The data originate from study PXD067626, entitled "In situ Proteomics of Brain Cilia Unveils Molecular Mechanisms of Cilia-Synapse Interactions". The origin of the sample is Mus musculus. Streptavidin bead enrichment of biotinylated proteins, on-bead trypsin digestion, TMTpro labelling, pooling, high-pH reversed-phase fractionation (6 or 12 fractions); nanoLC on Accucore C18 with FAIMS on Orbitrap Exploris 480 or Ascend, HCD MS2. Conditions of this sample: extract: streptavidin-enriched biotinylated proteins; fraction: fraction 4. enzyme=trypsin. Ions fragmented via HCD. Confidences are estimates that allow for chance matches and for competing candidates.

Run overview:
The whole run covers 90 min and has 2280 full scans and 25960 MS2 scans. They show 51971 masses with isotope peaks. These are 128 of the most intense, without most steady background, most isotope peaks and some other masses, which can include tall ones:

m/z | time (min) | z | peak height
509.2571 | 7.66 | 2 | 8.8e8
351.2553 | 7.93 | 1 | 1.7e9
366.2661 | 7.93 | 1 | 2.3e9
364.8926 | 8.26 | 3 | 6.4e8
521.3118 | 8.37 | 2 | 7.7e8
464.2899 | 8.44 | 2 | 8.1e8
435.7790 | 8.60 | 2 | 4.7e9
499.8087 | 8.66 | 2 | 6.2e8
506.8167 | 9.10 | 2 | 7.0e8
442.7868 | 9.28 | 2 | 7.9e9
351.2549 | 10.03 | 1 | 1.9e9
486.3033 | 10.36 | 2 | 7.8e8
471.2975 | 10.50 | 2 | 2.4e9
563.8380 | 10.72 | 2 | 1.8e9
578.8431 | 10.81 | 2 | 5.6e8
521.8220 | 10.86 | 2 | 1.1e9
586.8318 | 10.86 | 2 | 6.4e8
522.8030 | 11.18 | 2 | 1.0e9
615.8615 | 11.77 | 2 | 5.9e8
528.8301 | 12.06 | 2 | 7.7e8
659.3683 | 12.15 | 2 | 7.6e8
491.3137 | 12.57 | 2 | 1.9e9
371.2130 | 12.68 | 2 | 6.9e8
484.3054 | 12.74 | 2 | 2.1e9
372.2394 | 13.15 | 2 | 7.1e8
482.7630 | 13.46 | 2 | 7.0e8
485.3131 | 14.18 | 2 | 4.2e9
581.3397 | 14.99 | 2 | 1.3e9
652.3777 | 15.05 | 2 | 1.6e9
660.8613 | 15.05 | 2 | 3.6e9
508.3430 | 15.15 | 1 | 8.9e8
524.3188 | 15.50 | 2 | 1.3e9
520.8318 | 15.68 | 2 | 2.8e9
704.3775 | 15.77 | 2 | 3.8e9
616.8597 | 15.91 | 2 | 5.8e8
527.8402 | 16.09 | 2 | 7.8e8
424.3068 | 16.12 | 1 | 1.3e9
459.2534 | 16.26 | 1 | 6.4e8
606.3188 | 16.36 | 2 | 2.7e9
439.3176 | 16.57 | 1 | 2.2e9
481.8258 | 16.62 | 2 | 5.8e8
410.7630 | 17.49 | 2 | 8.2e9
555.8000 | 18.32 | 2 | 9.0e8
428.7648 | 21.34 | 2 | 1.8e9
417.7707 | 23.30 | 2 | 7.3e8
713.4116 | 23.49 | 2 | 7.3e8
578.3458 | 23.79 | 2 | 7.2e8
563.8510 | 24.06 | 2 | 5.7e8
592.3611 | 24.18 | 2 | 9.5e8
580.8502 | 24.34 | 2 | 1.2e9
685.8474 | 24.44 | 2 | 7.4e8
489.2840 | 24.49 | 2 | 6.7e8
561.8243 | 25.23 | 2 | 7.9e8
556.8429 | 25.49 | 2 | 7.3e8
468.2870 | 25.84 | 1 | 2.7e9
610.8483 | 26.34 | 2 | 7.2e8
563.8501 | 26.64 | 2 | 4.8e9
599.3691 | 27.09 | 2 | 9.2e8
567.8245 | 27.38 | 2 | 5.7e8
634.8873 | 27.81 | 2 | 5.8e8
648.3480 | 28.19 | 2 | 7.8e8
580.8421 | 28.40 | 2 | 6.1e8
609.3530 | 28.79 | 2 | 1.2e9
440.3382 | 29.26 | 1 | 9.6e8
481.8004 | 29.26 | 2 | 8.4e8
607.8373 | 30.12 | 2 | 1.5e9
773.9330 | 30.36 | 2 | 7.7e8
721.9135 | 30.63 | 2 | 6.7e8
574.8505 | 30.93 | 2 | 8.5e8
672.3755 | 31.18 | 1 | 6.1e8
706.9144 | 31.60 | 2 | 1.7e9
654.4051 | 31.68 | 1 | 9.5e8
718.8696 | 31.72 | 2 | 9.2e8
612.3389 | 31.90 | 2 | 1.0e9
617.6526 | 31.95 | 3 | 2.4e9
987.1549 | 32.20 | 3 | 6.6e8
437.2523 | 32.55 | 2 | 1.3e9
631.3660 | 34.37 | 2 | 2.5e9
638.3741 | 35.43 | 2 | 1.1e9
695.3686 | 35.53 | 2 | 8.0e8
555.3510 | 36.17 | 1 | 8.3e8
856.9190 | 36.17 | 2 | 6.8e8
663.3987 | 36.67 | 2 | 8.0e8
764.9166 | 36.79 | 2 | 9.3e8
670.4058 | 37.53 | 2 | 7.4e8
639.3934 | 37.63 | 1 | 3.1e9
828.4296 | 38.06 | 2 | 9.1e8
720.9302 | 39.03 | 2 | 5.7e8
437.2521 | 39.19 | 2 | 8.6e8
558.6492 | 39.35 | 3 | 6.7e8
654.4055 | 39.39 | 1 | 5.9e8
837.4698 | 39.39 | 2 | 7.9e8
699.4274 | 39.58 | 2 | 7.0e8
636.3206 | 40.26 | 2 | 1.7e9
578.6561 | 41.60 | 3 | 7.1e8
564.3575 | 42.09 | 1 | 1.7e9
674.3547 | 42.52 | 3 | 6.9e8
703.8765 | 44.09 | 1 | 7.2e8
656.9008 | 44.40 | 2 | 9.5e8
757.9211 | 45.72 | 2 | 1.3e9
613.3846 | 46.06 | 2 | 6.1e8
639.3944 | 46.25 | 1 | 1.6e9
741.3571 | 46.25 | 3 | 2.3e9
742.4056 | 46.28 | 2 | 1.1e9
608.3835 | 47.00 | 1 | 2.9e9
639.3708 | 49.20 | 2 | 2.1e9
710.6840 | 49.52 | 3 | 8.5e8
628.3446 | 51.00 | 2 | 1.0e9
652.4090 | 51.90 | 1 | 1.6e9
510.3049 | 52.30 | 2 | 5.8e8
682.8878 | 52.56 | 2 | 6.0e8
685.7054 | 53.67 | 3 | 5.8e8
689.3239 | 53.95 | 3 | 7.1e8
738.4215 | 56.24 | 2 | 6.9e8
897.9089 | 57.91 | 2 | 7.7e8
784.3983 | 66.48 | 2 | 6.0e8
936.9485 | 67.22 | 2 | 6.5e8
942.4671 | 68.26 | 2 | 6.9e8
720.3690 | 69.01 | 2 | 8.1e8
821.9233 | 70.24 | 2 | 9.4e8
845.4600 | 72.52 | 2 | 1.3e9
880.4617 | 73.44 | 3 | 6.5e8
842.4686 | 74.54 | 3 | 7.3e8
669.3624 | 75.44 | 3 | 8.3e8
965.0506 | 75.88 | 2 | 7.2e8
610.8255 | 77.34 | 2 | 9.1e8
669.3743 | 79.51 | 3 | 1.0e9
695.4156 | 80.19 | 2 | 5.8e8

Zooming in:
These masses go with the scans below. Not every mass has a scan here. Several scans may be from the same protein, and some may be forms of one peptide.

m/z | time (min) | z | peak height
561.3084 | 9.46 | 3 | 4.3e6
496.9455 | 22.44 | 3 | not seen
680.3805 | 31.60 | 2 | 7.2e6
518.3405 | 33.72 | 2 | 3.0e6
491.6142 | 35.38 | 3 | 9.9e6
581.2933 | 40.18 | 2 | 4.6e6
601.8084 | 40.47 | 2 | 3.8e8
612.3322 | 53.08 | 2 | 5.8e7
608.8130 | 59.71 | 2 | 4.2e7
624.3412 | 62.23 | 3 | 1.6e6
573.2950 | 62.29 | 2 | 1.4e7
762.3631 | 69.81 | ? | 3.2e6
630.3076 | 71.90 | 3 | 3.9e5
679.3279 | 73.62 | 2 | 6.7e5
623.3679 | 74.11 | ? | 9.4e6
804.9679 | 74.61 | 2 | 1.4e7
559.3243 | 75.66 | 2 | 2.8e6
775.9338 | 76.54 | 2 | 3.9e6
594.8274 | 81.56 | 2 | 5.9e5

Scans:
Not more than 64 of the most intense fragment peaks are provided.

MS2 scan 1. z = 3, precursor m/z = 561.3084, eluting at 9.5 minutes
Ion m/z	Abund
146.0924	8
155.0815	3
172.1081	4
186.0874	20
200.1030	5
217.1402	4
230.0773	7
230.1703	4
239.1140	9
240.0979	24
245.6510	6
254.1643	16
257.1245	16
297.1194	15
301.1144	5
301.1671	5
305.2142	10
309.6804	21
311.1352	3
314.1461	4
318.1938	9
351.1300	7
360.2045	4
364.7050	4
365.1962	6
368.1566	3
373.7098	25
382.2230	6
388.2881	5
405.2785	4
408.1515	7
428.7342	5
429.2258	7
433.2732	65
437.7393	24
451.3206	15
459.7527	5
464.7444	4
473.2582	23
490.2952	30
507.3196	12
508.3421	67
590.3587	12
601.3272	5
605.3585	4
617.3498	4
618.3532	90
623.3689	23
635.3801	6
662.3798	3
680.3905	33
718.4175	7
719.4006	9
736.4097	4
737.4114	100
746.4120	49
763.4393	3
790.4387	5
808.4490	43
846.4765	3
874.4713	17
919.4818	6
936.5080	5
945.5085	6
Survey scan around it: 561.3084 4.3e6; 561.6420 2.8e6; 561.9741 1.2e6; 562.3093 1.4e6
Peak identities:
451.3206 y1 +K(+304.21)
508.3421 y2 +G
623.3689 y3 +D
680.3905 y4 +G
737.4114 y5 +G
808.4490 y6 +A
936.5080 y7 +Q
433.2732 b1 +(+304.21)-Q
490.2952 b2 +G
618.3532 b3 +Q
746.4120 b4 +Q
874.4713 b5 +Q
945.5085 b6 +A
605.3585 y3-H2O
662.3798 y4-H2O
719.4006 y5-H2O
360.2045 y5-H2O^2
790.4387 y6-H2O
919.4818 y7-NH3
459.7527 y7-H2O^2
601.3272 b3-NH3
405.2785 a1
590.3587 a3
718.4175 a4
846.4765 a5
172.1081 QA-CO internal
186.0874 GQ internal
200.1030 QA internal
230.0773 GGD internal
257.1245 QQ internal
301.1144 AGGD internal
314.1461 GQQ internal
305.2142 cleaved tag
Leading candidate: (+304.21)-QGQQQAGGDGK(+304.21)
Probability correct: 99%

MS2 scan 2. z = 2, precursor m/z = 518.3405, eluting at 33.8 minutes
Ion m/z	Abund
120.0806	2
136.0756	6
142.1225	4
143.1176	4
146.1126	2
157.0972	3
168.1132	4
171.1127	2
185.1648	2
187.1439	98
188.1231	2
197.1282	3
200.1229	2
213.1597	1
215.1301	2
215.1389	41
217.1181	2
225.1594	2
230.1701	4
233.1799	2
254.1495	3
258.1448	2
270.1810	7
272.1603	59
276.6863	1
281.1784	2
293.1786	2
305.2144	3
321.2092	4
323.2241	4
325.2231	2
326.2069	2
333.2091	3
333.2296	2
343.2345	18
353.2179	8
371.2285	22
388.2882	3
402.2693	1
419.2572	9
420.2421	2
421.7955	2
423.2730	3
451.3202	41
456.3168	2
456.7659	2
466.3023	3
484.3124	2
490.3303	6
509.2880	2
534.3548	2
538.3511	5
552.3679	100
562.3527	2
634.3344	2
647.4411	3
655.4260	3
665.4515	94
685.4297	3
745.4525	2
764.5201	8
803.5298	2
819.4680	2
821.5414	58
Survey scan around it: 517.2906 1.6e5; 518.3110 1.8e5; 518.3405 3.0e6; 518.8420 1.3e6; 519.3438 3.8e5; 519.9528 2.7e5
Peak identities:
451.3202 y1 +K(+304.21)
552.3679 y2 +T
665.4515 y3 +I
764.5201 y4 +V
821.5414 y5 +G
215.1389 b2 +TI
272.1603 b3 +G
371.2285 b4 +V
484.3124 b5 +I
534.3548 y2-H2O
647.4411 y3-H2O
803.5298 y5-H2O
402.2693 y5-H2O^2
197.1282 b2-H2O
254.1495 b3-H2O
353.2179 b4-H2O
466.3023 b5-H2O
187.1439 a2
343.2345 a4
456.3168 a5
143.1176 IG-CO internal
157.0972 GV internal
171.1127 IG internal
185.1648 VI-CO internal
213.1597 VI internal
270.1810 IGV internal
305.2144 cleaved tag
Leading candidate: TIGVITK(+304.21)
Probability correct: 98%

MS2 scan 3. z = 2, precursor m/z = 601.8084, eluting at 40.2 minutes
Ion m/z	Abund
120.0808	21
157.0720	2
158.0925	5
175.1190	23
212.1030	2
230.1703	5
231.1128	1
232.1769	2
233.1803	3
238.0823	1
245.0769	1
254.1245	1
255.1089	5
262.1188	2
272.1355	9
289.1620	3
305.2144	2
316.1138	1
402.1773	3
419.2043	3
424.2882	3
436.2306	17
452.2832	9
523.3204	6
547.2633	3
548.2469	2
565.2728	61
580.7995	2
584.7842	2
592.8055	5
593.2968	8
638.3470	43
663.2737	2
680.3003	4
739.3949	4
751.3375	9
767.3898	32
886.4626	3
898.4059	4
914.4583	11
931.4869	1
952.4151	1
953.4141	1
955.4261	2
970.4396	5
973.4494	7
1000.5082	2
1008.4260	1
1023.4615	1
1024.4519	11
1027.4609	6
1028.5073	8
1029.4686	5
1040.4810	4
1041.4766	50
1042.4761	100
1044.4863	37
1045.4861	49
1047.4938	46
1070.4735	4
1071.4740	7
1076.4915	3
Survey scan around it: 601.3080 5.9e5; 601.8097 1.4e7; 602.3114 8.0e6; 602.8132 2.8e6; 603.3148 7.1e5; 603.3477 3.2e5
Peak identities:
175.1190 y1 +R
289.1620 y2 +N
436.2306 y3 +F
565.2728 y4 +E
680.3003 y5 +D
751.3375 y6 +A
452.2832 b1 +(+304.21)-F
523.3204 b2 +A
638.3470 b3 +D
767.3898 b4 +E
914.4583 b5 +F
1028.5073 b6 +N
158.0925 y1-NH3
272.1355 y2-NH3
419.2043 y3-NH3
547.2633 y4-H2O
548.2469 y4-NH3
663.2737 y5-NH3
424.2882 a1
739.3949 a4
886.4626 a5
1000.5082 a6
592.8055 parent-H2O^2
593.2968 parent-NH3^2
245.0769 DE internal
262.1188 FN internal
316.1138 ADE internal
120.0808 imm(F)
305.2144 cleaved tag
Leading candidate: (+304.21)-FADEFNR
Probability correct: 99%

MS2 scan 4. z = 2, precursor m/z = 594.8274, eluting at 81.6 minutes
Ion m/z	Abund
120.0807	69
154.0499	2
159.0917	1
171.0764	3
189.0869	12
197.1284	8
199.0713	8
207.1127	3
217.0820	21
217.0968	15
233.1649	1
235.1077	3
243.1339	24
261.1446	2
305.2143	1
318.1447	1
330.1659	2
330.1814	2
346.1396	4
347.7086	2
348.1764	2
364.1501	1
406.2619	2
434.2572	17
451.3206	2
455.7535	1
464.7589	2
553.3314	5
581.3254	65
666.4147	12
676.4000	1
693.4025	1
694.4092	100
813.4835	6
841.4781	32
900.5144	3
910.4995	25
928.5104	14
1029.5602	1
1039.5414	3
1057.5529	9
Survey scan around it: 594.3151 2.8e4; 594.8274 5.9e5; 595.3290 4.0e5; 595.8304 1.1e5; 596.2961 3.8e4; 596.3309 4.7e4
Peak identities:
261.1446 y2 +EL
348.1764 y3 +S
434.2572 b1 +(+304.21)-E
581.3254 b2 +F
694.4092 b3 +I
841.4781 b4 +F
928.5104 b5 +S
1057.5529 b6 +E
243.1339 y2-H2O
330.1659 y3-H2O
676.4000 b3-H2O
910.4995 b5-H2O
1039.5414 b6-H2O
406.2619 a1
553.3314 a2
666.4147 a3
813.4835 a4
900.5144 a5
1029.5602 a6
189.0869 SE-CO internal
199.0713 SE-H2O internal
207.1127 FS-CO internal
217.0820 SE internal
217.0968 FS-H2O internal
235.1077 FS internal
346.1396 FSE-H2O internal
364.1501 FSE internal
120.0807 imm(F)
305.2143 cleaved tag
Leading candidate: (+304.21)-EFIFSEL
Probability correct: 99%

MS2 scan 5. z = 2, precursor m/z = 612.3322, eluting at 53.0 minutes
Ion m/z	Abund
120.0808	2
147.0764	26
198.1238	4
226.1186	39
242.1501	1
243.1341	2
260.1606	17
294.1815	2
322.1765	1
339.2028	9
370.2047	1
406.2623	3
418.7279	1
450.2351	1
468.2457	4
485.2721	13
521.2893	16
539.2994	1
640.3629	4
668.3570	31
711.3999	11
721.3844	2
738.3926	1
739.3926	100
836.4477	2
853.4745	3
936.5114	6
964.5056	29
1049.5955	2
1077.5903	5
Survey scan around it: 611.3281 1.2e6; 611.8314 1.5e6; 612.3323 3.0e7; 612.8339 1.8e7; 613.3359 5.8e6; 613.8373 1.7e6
Peak identities:
147.0764 y1 +Q
260.1606 y2 +L
485.2721 y4 +PQ
406.2623 b1 +(+304.21)-T
521.2893 b2 +D
668.3570 b3 +F
739.3926 b4 +A
836.4477 b5 +P
964.5056 b6 +Q
1077.5903 b7 +L
242.1501 y2-H2O
243.1341 y2-NH3
468.2457 y4-NH3
721.3844 b4-H2O
640.3629 a3
711.3999 a4
936.5114 a6
1049.5955 a7
198.1238 PQ-CO internal
226.1186 PQ internal
339.2028 PQL internal
120.0808 imm(F)
Leading candidate: (+304.21)-TDFAPQLQ
Probability correct: 99%

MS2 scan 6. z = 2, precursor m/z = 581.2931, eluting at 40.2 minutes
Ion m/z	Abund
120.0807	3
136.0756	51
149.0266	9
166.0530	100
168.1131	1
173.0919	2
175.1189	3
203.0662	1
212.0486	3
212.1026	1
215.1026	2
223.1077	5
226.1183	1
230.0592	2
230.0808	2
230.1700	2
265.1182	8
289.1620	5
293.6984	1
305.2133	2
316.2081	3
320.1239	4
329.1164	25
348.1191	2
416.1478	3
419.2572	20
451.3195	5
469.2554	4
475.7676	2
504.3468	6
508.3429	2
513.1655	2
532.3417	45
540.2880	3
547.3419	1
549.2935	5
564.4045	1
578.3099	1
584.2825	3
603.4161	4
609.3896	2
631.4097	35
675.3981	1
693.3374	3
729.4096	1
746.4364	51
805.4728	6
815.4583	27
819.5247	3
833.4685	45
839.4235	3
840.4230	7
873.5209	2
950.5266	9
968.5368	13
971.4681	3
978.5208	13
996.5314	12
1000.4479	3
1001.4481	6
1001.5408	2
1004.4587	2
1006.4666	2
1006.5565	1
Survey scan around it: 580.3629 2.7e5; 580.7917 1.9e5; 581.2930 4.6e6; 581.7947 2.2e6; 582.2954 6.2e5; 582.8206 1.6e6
Peak identities:
166.0530 y1 +M(+15.99)
329.1164 y2 +Y
416.1478 y3 +S
419.2572 b1 +(+304.21)-N
532.3417 b2 +L
631.4097 b3 +V
746.4364 b4 +D
833.4685 b5 +S
996.5314 b6 +Y
265.1182 y2-CH4SO
513.1655 y4-H2O
729.4096 b4-NH3
815.4583 b5-H2O
978.5208 b6-H2O
504.3468 a2
603.4161 a3
805.4728 a5
968.5368 a6
549.2935 parent-CH4SO^2
203.0662 DS internal
215.1026 VD internal
136.0756 imm(Y)
305.2133 cleaved tag
Leading candidate: (+304.21)-NLVDSYM(+15.99)
Probability correct: 99%

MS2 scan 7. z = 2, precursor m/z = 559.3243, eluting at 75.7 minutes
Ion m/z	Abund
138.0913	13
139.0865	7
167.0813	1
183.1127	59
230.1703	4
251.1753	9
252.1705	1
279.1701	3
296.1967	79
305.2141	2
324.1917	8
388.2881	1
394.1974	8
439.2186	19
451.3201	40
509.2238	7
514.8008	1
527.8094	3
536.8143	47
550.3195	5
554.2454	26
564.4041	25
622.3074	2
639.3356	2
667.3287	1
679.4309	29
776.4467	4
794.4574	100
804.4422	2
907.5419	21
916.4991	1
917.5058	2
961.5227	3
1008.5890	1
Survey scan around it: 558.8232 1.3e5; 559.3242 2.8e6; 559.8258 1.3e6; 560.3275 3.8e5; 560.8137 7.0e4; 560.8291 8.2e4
Peak identities:
451.3201 y1 +K(+304.21)
679.4309 y3 +LD
794.4574 y4 +D
907.5419 y5 +L
324.1917 b3 +(+42.01)-APL
439.2186 b4 +D
667.3287 b6 +LD
776.4467 y4-H2O
183.1127 a2
296.1967 a3
639.3356 a6
550.3195 parent-H2O^2
305.2141 cleaved tag
Leading candidate: (+42.01)-APLDLDK(+304.21)
Probability correct: 70%
Other contenders: (+42.01)-APLDDLK(+304.21) - 20%

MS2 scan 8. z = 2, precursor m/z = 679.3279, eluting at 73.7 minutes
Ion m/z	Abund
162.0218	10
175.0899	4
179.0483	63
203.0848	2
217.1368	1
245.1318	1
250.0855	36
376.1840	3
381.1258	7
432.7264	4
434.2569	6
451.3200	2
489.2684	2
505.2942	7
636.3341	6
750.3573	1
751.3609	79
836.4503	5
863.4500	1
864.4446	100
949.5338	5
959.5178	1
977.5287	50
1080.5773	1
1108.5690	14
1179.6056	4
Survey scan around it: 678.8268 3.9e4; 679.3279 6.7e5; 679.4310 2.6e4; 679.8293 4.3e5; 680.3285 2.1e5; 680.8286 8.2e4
Peak identities:
179.0483 y1 +C(+57.02)
250.0855 y2 +A
381.1258 y3 +M
434.2569 b1 +(+304.21)-E
505.2942 b2 +A
636.3341 b3 +M
751.3609 b4 +D
864.4446 b5 +L
977.5287 b6 +I
1108.5690 b7 +M
1179.6056 b8 +A
959.5178 b6-H2O
836.4503 a5
949.5338 a6
1080.5773 a7
175.0899 AM-CO internal
203.0848 AM internal
217.1368 IM-CO internal
245.1318 IM internal
Leading candidate: (+304.21)-EAMDLIMAC(+57.02)
Probability correct: 99%

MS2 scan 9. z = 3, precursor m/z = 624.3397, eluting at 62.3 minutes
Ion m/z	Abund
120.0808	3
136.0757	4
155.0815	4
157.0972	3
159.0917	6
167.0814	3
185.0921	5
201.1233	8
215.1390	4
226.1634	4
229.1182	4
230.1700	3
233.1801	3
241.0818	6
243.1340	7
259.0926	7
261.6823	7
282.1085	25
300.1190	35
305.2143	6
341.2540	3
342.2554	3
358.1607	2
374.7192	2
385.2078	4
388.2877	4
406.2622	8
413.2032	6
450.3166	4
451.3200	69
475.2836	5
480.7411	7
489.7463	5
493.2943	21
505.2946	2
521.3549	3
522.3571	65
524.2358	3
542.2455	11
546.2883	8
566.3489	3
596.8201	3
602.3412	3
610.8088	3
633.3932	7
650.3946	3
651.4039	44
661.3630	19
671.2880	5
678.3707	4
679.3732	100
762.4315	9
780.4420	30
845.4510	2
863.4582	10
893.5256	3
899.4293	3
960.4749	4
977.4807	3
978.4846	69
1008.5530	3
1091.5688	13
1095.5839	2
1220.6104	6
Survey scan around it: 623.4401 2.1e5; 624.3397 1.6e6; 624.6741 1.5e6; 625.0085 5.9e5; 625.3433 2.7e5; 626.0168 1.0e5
Peak identities:
451.3200 y1 +K(+304.21)
226.1634 y1^2
522.3571 y2 +A
261.6823 y2^2
651.4039 y3 +E
780.4420 y4 +E
893.5256 y5 +L
1008.5530 y6 +D
1095.5839 y7 +S
596.8201 y8^2 +P
406.2622 b1 +(+304.21)-T
493.2943 b2 +S
679.3732 b3 +W
863.4582 b5 +PS
978.4846 b6 +D
1091.5688 b7 +L
1220.6104 b8 +E
633.3932 y3-H2O
762.4315 y4-H2O
475.2836 b2-H2O
661.3630 b3-H2O
845.4510 b5-H2O
960.4749 b6-H2O
157.0972 PS-CO internal
167.0814 PS-H2O internal
185.0921 PS internal
201.1233 DL-CO internal
215.1390 LE-CO internal
229.1182 DL internal
241.0818 EE-H2O internal
243.1340 LE internal
259.0926 EE internal
282.1085 PSD-H2O internal
300.1190 PSD internal
358.1607 DLE internal
413.2032 PSDL internal
542.2455 PSDLE internal
671.2880 PSDLEE internal
159.0917 imm(W)
305.2143 cleaved tag
Leading candidate: (+304.21)-TSWPSDLEEAK(+304.21)
Probability correct: 99%

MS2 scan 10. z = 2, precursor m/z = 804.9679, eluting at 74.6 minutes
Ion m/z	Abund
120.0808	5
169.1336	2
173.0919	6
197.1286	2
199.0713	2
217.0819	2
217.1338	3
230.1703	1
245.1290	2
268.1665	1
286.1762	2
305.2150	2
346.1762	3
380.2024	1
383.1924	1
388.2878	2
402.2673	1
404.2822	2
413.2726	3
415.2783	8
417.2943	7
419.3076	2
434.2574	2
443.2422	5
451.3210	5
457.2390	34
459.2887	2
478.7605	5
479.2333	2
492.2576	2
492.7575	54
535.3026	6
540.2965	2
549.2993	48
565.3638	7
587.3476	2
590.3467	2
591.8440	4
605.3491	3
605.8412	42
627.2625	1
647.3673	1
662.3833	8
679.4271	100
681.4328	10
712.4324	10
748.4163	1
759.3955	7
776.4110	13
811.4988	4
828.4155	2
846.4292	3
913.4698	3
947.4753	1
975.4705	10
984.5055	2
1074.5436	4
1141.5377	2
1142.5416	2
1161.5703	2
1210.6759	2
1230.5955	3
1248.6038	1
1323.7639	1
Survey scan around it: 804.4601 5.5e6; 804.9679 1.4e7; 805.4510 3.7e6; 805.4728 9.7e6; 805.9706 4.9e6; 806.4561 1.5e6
Peak identities:
173.0919 y2 +PG
286.1762 y3 +L
404.2822 b1 +(+304.21)-V
590.3467 b3 +GE
647.3673 b4 +G
776.4110 b5 +E
913.4698 b6 +H
457.2390 b6^2
984.5055 b7 +A
492.7575 b7^2
549.2993 b8^2 +I
1210.6759 b9 +L
605.8412 b9^2
1323.7639 b10 +L
662.3833 b10^2
268.1665 y3-H2O
540.2965 b8-H2O^2
748.4163 a5
305.2150 cleaved tag
Leading candidate: (+304.21)-VGEGEHAILLLPG
Probability correct: 99%

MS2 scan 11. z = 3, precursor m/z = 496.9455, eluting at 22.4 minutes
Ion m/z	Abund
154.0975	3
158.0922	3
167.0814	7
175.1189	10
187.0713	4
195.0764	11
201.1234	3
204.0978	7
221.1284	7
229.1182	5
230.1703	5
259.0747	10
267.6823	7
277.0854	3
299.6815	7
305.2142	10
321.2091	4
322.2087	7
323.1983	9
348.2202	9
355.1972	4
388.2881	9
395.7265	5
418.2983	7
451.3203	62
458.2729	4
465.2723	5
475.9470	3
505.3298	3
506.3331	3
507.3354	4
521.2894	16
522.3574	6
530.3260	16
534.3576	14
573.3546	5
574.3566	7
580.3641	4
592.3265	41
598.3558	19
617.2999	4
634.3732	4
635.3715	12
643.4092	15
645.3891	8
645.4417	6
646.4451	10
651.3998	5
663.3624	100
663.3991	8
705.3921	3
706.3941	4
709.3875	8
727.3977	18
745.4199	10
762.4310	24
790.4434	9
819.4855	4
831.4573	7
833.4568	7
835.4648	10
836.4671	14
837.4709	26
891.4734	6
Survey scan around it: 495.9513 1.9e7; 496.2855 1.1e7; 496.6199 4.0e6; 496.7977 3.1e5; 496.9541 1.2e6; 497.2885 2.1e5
Peak identities:
451.3203 y1 +K(+304.21)
598.3558 y2 +M(+15.99)
299.6815 y2^2
727.3977 y3 +E
521.2894 b2 +(+304.21)-TD
592.3265 b3 +A
663.3624 b4 +A
762.4310 b5 +V
891.4734 b6 +E
534.3576 y2-CH4SO
267.6823 y2-CH4SO^2
663.3991 y3-CH4SO
709.3875 y3-H2O
355.1972 y3-H2O^2
635.3715 a4
187.0713 DA internal
201.1234 VE-CO internal
229.1182 VE internal
259.0747 EM(+15.99)-H2O internal
277.0854 EM(+15.99) internal
305.2142 cleaved tag
Leading candidate: (+304.21)-TDAAVEM(+15.99)K(+304.21)
Probability correct: 99%

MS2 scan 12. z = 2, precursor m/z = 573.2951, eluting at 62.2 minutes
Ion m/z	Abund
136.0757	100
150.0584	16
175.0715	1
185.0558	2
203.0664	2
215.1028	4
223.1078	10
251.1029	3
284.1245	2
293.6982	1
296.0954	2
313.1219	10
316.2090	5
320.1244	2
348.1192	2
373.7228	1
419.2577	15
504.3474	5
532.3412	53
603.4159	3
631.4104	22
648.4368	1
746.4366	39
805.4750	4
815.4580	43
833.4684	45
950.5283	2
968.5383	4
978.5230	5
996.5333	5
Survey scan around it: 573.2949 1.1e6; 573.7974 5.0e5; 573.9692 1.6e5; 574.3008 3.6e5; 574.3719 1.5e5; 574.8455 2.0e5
Compared with scan 6, the neutral mass is about 16.00 Da lighter. Recurring here: that scan's b1, b2, b3, b4, b5 and b6. Moved by the same mass: scan 6's y1 to 150.0584, y2 to 313.1219.
Peak identities:
150.0584 y1 +M
313.1219 y2 +Y
419.2577 b1 +(+304.21)-N
532.3412 b2 +L
631.4104 b3 +V
746.4366 b4 +D
833.4684 b5 +S
996.5333 b6 +Y
815.4580 b5-H2O
978.5230 b6-H2O
504.3474 a2
603.4159 a3
805.4750 a5
968.5383 a6
175.0715 DS-CO internal
185.0558 DS-H2O internal
203.0664 DS internal
215.1028 VD internal
223.1078 SY-CO internal
251.1029 SY internal
136.0757 imm(Y)
Leading candidate: (+304.21)-NLVDSYM
Probability correct: 99%

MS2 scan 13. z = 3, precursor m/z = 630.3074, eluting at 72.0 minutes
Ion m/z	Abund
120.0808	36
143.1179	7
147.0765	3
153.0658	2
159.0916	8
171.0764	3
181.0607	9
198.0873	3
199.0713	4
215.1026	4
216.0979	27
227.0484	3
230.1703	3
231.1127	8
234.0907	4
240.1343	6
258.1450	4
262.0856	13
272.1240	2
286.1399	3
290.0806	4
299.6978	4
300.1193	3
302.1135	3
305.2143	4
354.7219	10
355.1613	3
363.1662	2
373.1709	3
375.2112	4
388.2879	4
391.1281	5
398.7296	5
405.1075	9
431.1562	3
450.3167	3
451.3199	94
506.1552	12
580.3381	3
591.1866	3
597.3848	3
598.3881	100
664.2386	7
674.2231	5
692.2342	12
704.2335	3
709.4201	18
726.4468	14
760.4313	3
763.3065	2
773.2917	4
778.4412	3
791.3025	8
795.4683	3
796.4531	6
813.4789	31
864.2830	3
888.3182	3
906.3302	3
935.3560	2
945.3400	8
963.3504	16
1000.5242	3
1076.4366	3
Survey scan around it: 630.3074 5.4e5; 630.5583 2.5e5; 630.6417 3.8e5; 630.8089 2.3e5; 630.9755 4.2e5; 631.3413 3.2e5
Peak identities:
451.3199 y1 +K(+304.21)
598.3881 y2 +F
299.6978 y2^2
726.4468 y3 +Q
813.4789 y4 +S
262.0856 b2 +TC(+57.02)
391.1281 b3 +E
506.1552 b4 +D
692.2342 b5 +W
791.3025 b6 +V
906.3302 b7 +D
963.3504 b8 +G
1076.4366 b9 +I
709.4201 y3-NH3
795.4683 y4-H2O
796.4531 y4-NH3
398.7296 y4-NH3^2
674.2231 b5-H2O
773.2917 b6-H2O
888.3182 b7-H2O
945.3400 b8-H2O
234.0907 a2
664.2386 a5
763.3065 a6
935.3560 a8
198.0873 SQ-H2O internal
215.1026 VD internal
216.0979 SQ internal
240.1343 GIS-H2O internal
258.1450 GIS internal
272.1240 VDG internal
286.1399 DGI internal
290.0806 C(+57.02)E internal
302.1135 DW internal
363.1662 SQF internal
373.1709 DGIS internal
405.1075 C(+57.02)ED internal
431.1562 EDW internal
591.1866 C(+57.02)EDW internal
120.0808 imm(F)
159.0916 imm(W)
305.2143 cleaved tag
Leading candidate: TC(+57.02)EDWVDGISQFK(+304.21)
Probability correct: 99%

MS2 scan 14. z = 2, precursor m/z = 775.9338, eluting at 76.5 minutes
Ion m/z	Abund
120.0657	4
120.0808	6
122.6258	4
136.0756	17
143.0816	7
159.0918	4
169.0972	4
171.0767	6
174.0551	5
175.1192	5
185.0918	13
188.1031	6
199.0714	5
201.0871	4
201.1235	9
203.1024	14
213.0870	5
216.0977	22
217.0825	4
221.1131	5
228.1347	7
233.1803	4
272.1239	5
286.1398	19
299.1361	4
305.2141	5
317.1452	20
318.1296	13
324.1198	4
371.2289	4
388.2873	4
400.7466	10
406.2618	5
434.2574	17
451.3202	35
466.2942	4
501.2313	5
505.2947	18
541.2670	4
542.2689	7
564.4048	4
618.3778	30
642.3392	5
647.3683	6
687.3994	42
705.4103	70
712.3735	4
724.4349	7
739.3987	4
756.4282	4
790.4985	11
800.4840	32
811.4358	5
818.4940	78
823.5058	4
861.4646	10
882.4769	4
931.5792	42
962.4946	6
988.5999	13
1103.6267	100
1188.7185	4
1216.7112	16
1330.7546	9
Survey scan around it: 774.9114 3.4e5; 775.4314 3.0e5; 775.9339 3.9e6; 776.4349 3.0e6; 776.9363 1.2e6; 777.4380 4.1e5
Peak identities:
120.0657 y1 +T
221.1131 y2 +T
434.2574 b1 +(+304.21)-E
505.2947 b2 +A
618.3778 b3 +L
705.4103 b4 +S
818.4940 b5 +I
931.5792 b6 +I
988.5999 b7 +G
1103.6267 b8 +D
1216.7112 b9 +I
1330.7546 b10 +N
203.1024 y2-H2O
317.1452 y3-H2O
318.1296 y3-NH3
687.3994 b4-H2O
800.4840 b5-H2O
406.2618 a1
790.4985 a5
1188.7185 a9
188.1031 NT-CO internal
201.1235 LS internal
216.0977 NT internal
228.1347 IN internal
286.1398 IGD internal
371.2289 SIIG internal
305.2141 cleaved tag
Leading candidate: (+304.21)-EALSIIGDINTT
Probability correct: 99%

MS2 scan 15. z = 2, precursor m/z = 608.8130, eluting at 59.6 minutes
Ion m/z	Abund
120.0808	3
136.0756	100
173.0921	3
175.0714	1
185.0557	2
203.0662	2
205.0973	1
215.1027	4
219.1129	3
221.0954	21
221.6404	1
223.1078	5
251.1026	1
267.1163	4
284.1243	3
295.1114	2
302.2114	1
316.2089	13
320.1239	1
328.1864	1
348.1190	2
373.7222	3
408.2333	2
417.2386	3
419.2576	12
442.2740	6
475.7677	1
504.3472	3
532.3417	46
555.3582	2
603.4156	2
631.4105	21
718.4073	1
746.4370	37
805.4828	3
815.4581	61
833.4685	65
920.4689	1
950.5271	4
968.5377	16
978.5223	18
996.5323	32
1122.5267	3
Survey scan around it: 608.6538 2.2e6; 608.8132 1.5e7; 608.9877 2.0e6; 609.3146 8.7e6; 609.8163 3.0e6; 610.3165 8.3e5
Relative to scan 12, this peptide measures about 71.04 Da heavier. The peaks in common include that scan's b1, b2, b3, b4, b5 and b6. Moved by the same mass: that scan's y1 to 221.0954 (y2 here).
Peak identities:
221.0954 y2 +MA
419.2576 b1 +(+304.21)-N
532.3417 b2 +L
631.4105 b3 +V
746.4370 b4 +D
833.4685 b5 +S
996.5323 b6 +Y
815.4581 b5-H2O
978.5223 b6-H2O
504.3472 a2
603.4156 a3
968.5377 a6
175.0714 DS-CO internal
185.0557 DS-H2O internal
203.0662 DS internal
215.1027 VD internal
223.1078 SY-CO internal
251.1026 SY internal
267.1163 YM-CO internal
295.1114 YM internal
328.1864 LVD internal
136.0756 imm(Y)
Leading candidate: (+304.21)-NLVDSYMA
Probability correct: 99%

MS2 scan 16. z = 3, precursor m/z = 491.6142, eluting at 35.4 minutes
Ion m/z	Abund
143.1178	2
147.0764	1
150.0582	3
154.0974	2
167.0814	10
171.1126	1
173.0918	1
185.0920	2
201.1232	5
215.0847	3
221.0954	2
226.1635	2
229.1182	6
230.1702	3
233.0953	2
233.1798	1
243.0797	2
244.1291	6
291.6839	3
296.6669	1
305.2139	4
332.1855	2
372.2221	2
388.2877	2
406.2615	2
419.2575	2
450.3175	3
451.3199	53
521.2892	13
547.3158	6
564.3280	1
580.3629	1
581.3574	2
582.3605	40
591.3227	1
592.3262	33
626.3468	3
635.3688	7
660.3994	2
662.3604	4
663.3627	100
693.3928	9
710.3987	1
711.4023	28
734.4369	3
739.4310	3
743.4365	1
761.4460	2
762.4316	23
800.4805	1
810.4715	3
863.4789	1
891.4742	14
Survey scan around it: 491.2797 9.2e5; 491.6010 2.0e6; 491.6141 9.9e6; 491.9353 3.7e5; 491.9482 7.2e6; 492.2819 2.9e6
Against scan 11, the neutral mass is about 15.99 Da lighter. Shared peaks include scan 11's b2, b3, b4, b5, b6 and y1. Shifted by that mass, divided by the ion's charge: scan 11's y2 to 582.3605, y2^2 to 291.6839, y3 to 711.4023.
Peak identities:
451.3199 y1 +K(+304.21)
226.1635 y1^2
582.3605 y2 +M
291.6839 y2^2
711.4023 y3 +E
810.4715 y4 +V
406.2615 b1 +(+304.21)-T
521.2892 b2 +D
592.3262 b3 +A
663.3627 b4 +A
762.4316 b5 +V
891.4742 b6 +E
693.3928 y3-H2O
564.3280 a3
635.3688 a4
734.4369 a5
863.4789 a6
143.1178 AV-CO internal
171.1126 AV internal
201.1232 VE-CO internal
229.1182 VE internal
305.2139 cleaved tag
Leading candidate: (+304.21)-TDAAVEMK(+304.21)
Probability correct: 99%

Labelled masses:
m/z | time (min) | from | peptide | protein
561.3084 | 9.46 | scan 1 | (+304.21)-QGQQQAGGDGK(+304.21) | Hnrnpu
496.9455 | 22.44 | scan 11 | (+304.21)-TDAAVEM(+15.99)K(+304.21) | Dbn1
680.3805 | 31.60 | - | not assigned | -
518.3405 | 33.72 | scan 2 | TIGVITK(+304.21) | Dnm1 (or a close relative)
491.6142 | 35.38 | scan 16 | (+304.21)-TDAAVEMK(+304.21) | Dbn1
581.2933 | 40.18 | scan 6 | (+304.21)-NLVDSYM(+15.99) | Dnm1 (or a close relative)
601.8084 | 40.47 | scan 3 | (+304.21)-FADEFNR | Bphl
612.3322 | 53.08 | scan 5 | (+304.21)-TDFAPQLQ | Bphl
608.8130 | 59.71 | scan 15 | (+304.21)-NLVDSYMA | Dnm1
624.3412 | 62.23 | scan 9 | (+304.21)-TSWPSDLEEAK(+304.21) | Xpo5
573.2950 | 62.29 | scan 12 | (+304.21)-NLVDSYM | Dnm1 (or a close relative)
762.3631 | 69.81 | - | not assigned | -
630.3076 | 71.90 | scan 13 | TC(+57.02)EDWVDGISQFK(+304.21) | Bphl
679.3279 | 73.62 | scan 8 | (+304.21)-EAMDLIMAC(+57.02) | Xpo5
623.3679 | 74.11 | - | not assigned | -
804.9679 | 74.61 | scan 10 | (+304.21)-VGEGEHAILLLPG | Bphl
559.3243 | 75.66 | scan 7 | (+42.01)-APLDLDK(+304.21) (uncertain) | Ppp6c, if the peptide is right
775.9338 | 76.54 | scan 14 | (+304.21)-EALSIIGDINTT | Dnm1
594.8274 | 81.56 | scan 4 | (+304.21)-EFIFSEL | Dnm1

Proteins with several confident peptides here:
- Scans 2, 4, 6, 12, 14 and 15: 5 peptides of Dynamin-1 (Dnm1, P39053). These scans cover residues 200-206, 664-671, 695-701 and 737-748 of its 867 residues. 2 of the peptides could also come from a close relative.
- Scans 3, 5, 10 and 13: 4 peptides of Serine hydrolase BPHL (Bphl, Q8R164). These scans cover residues 56-68, 75-82, 205-217 and 278-284 of its 291 residues.
- Scans 8 and 9: 2 peptides of Exportin-5 (Xpo5, Q924C1). These scans cover residues 735-745 and 968-976 of its 1204 residues.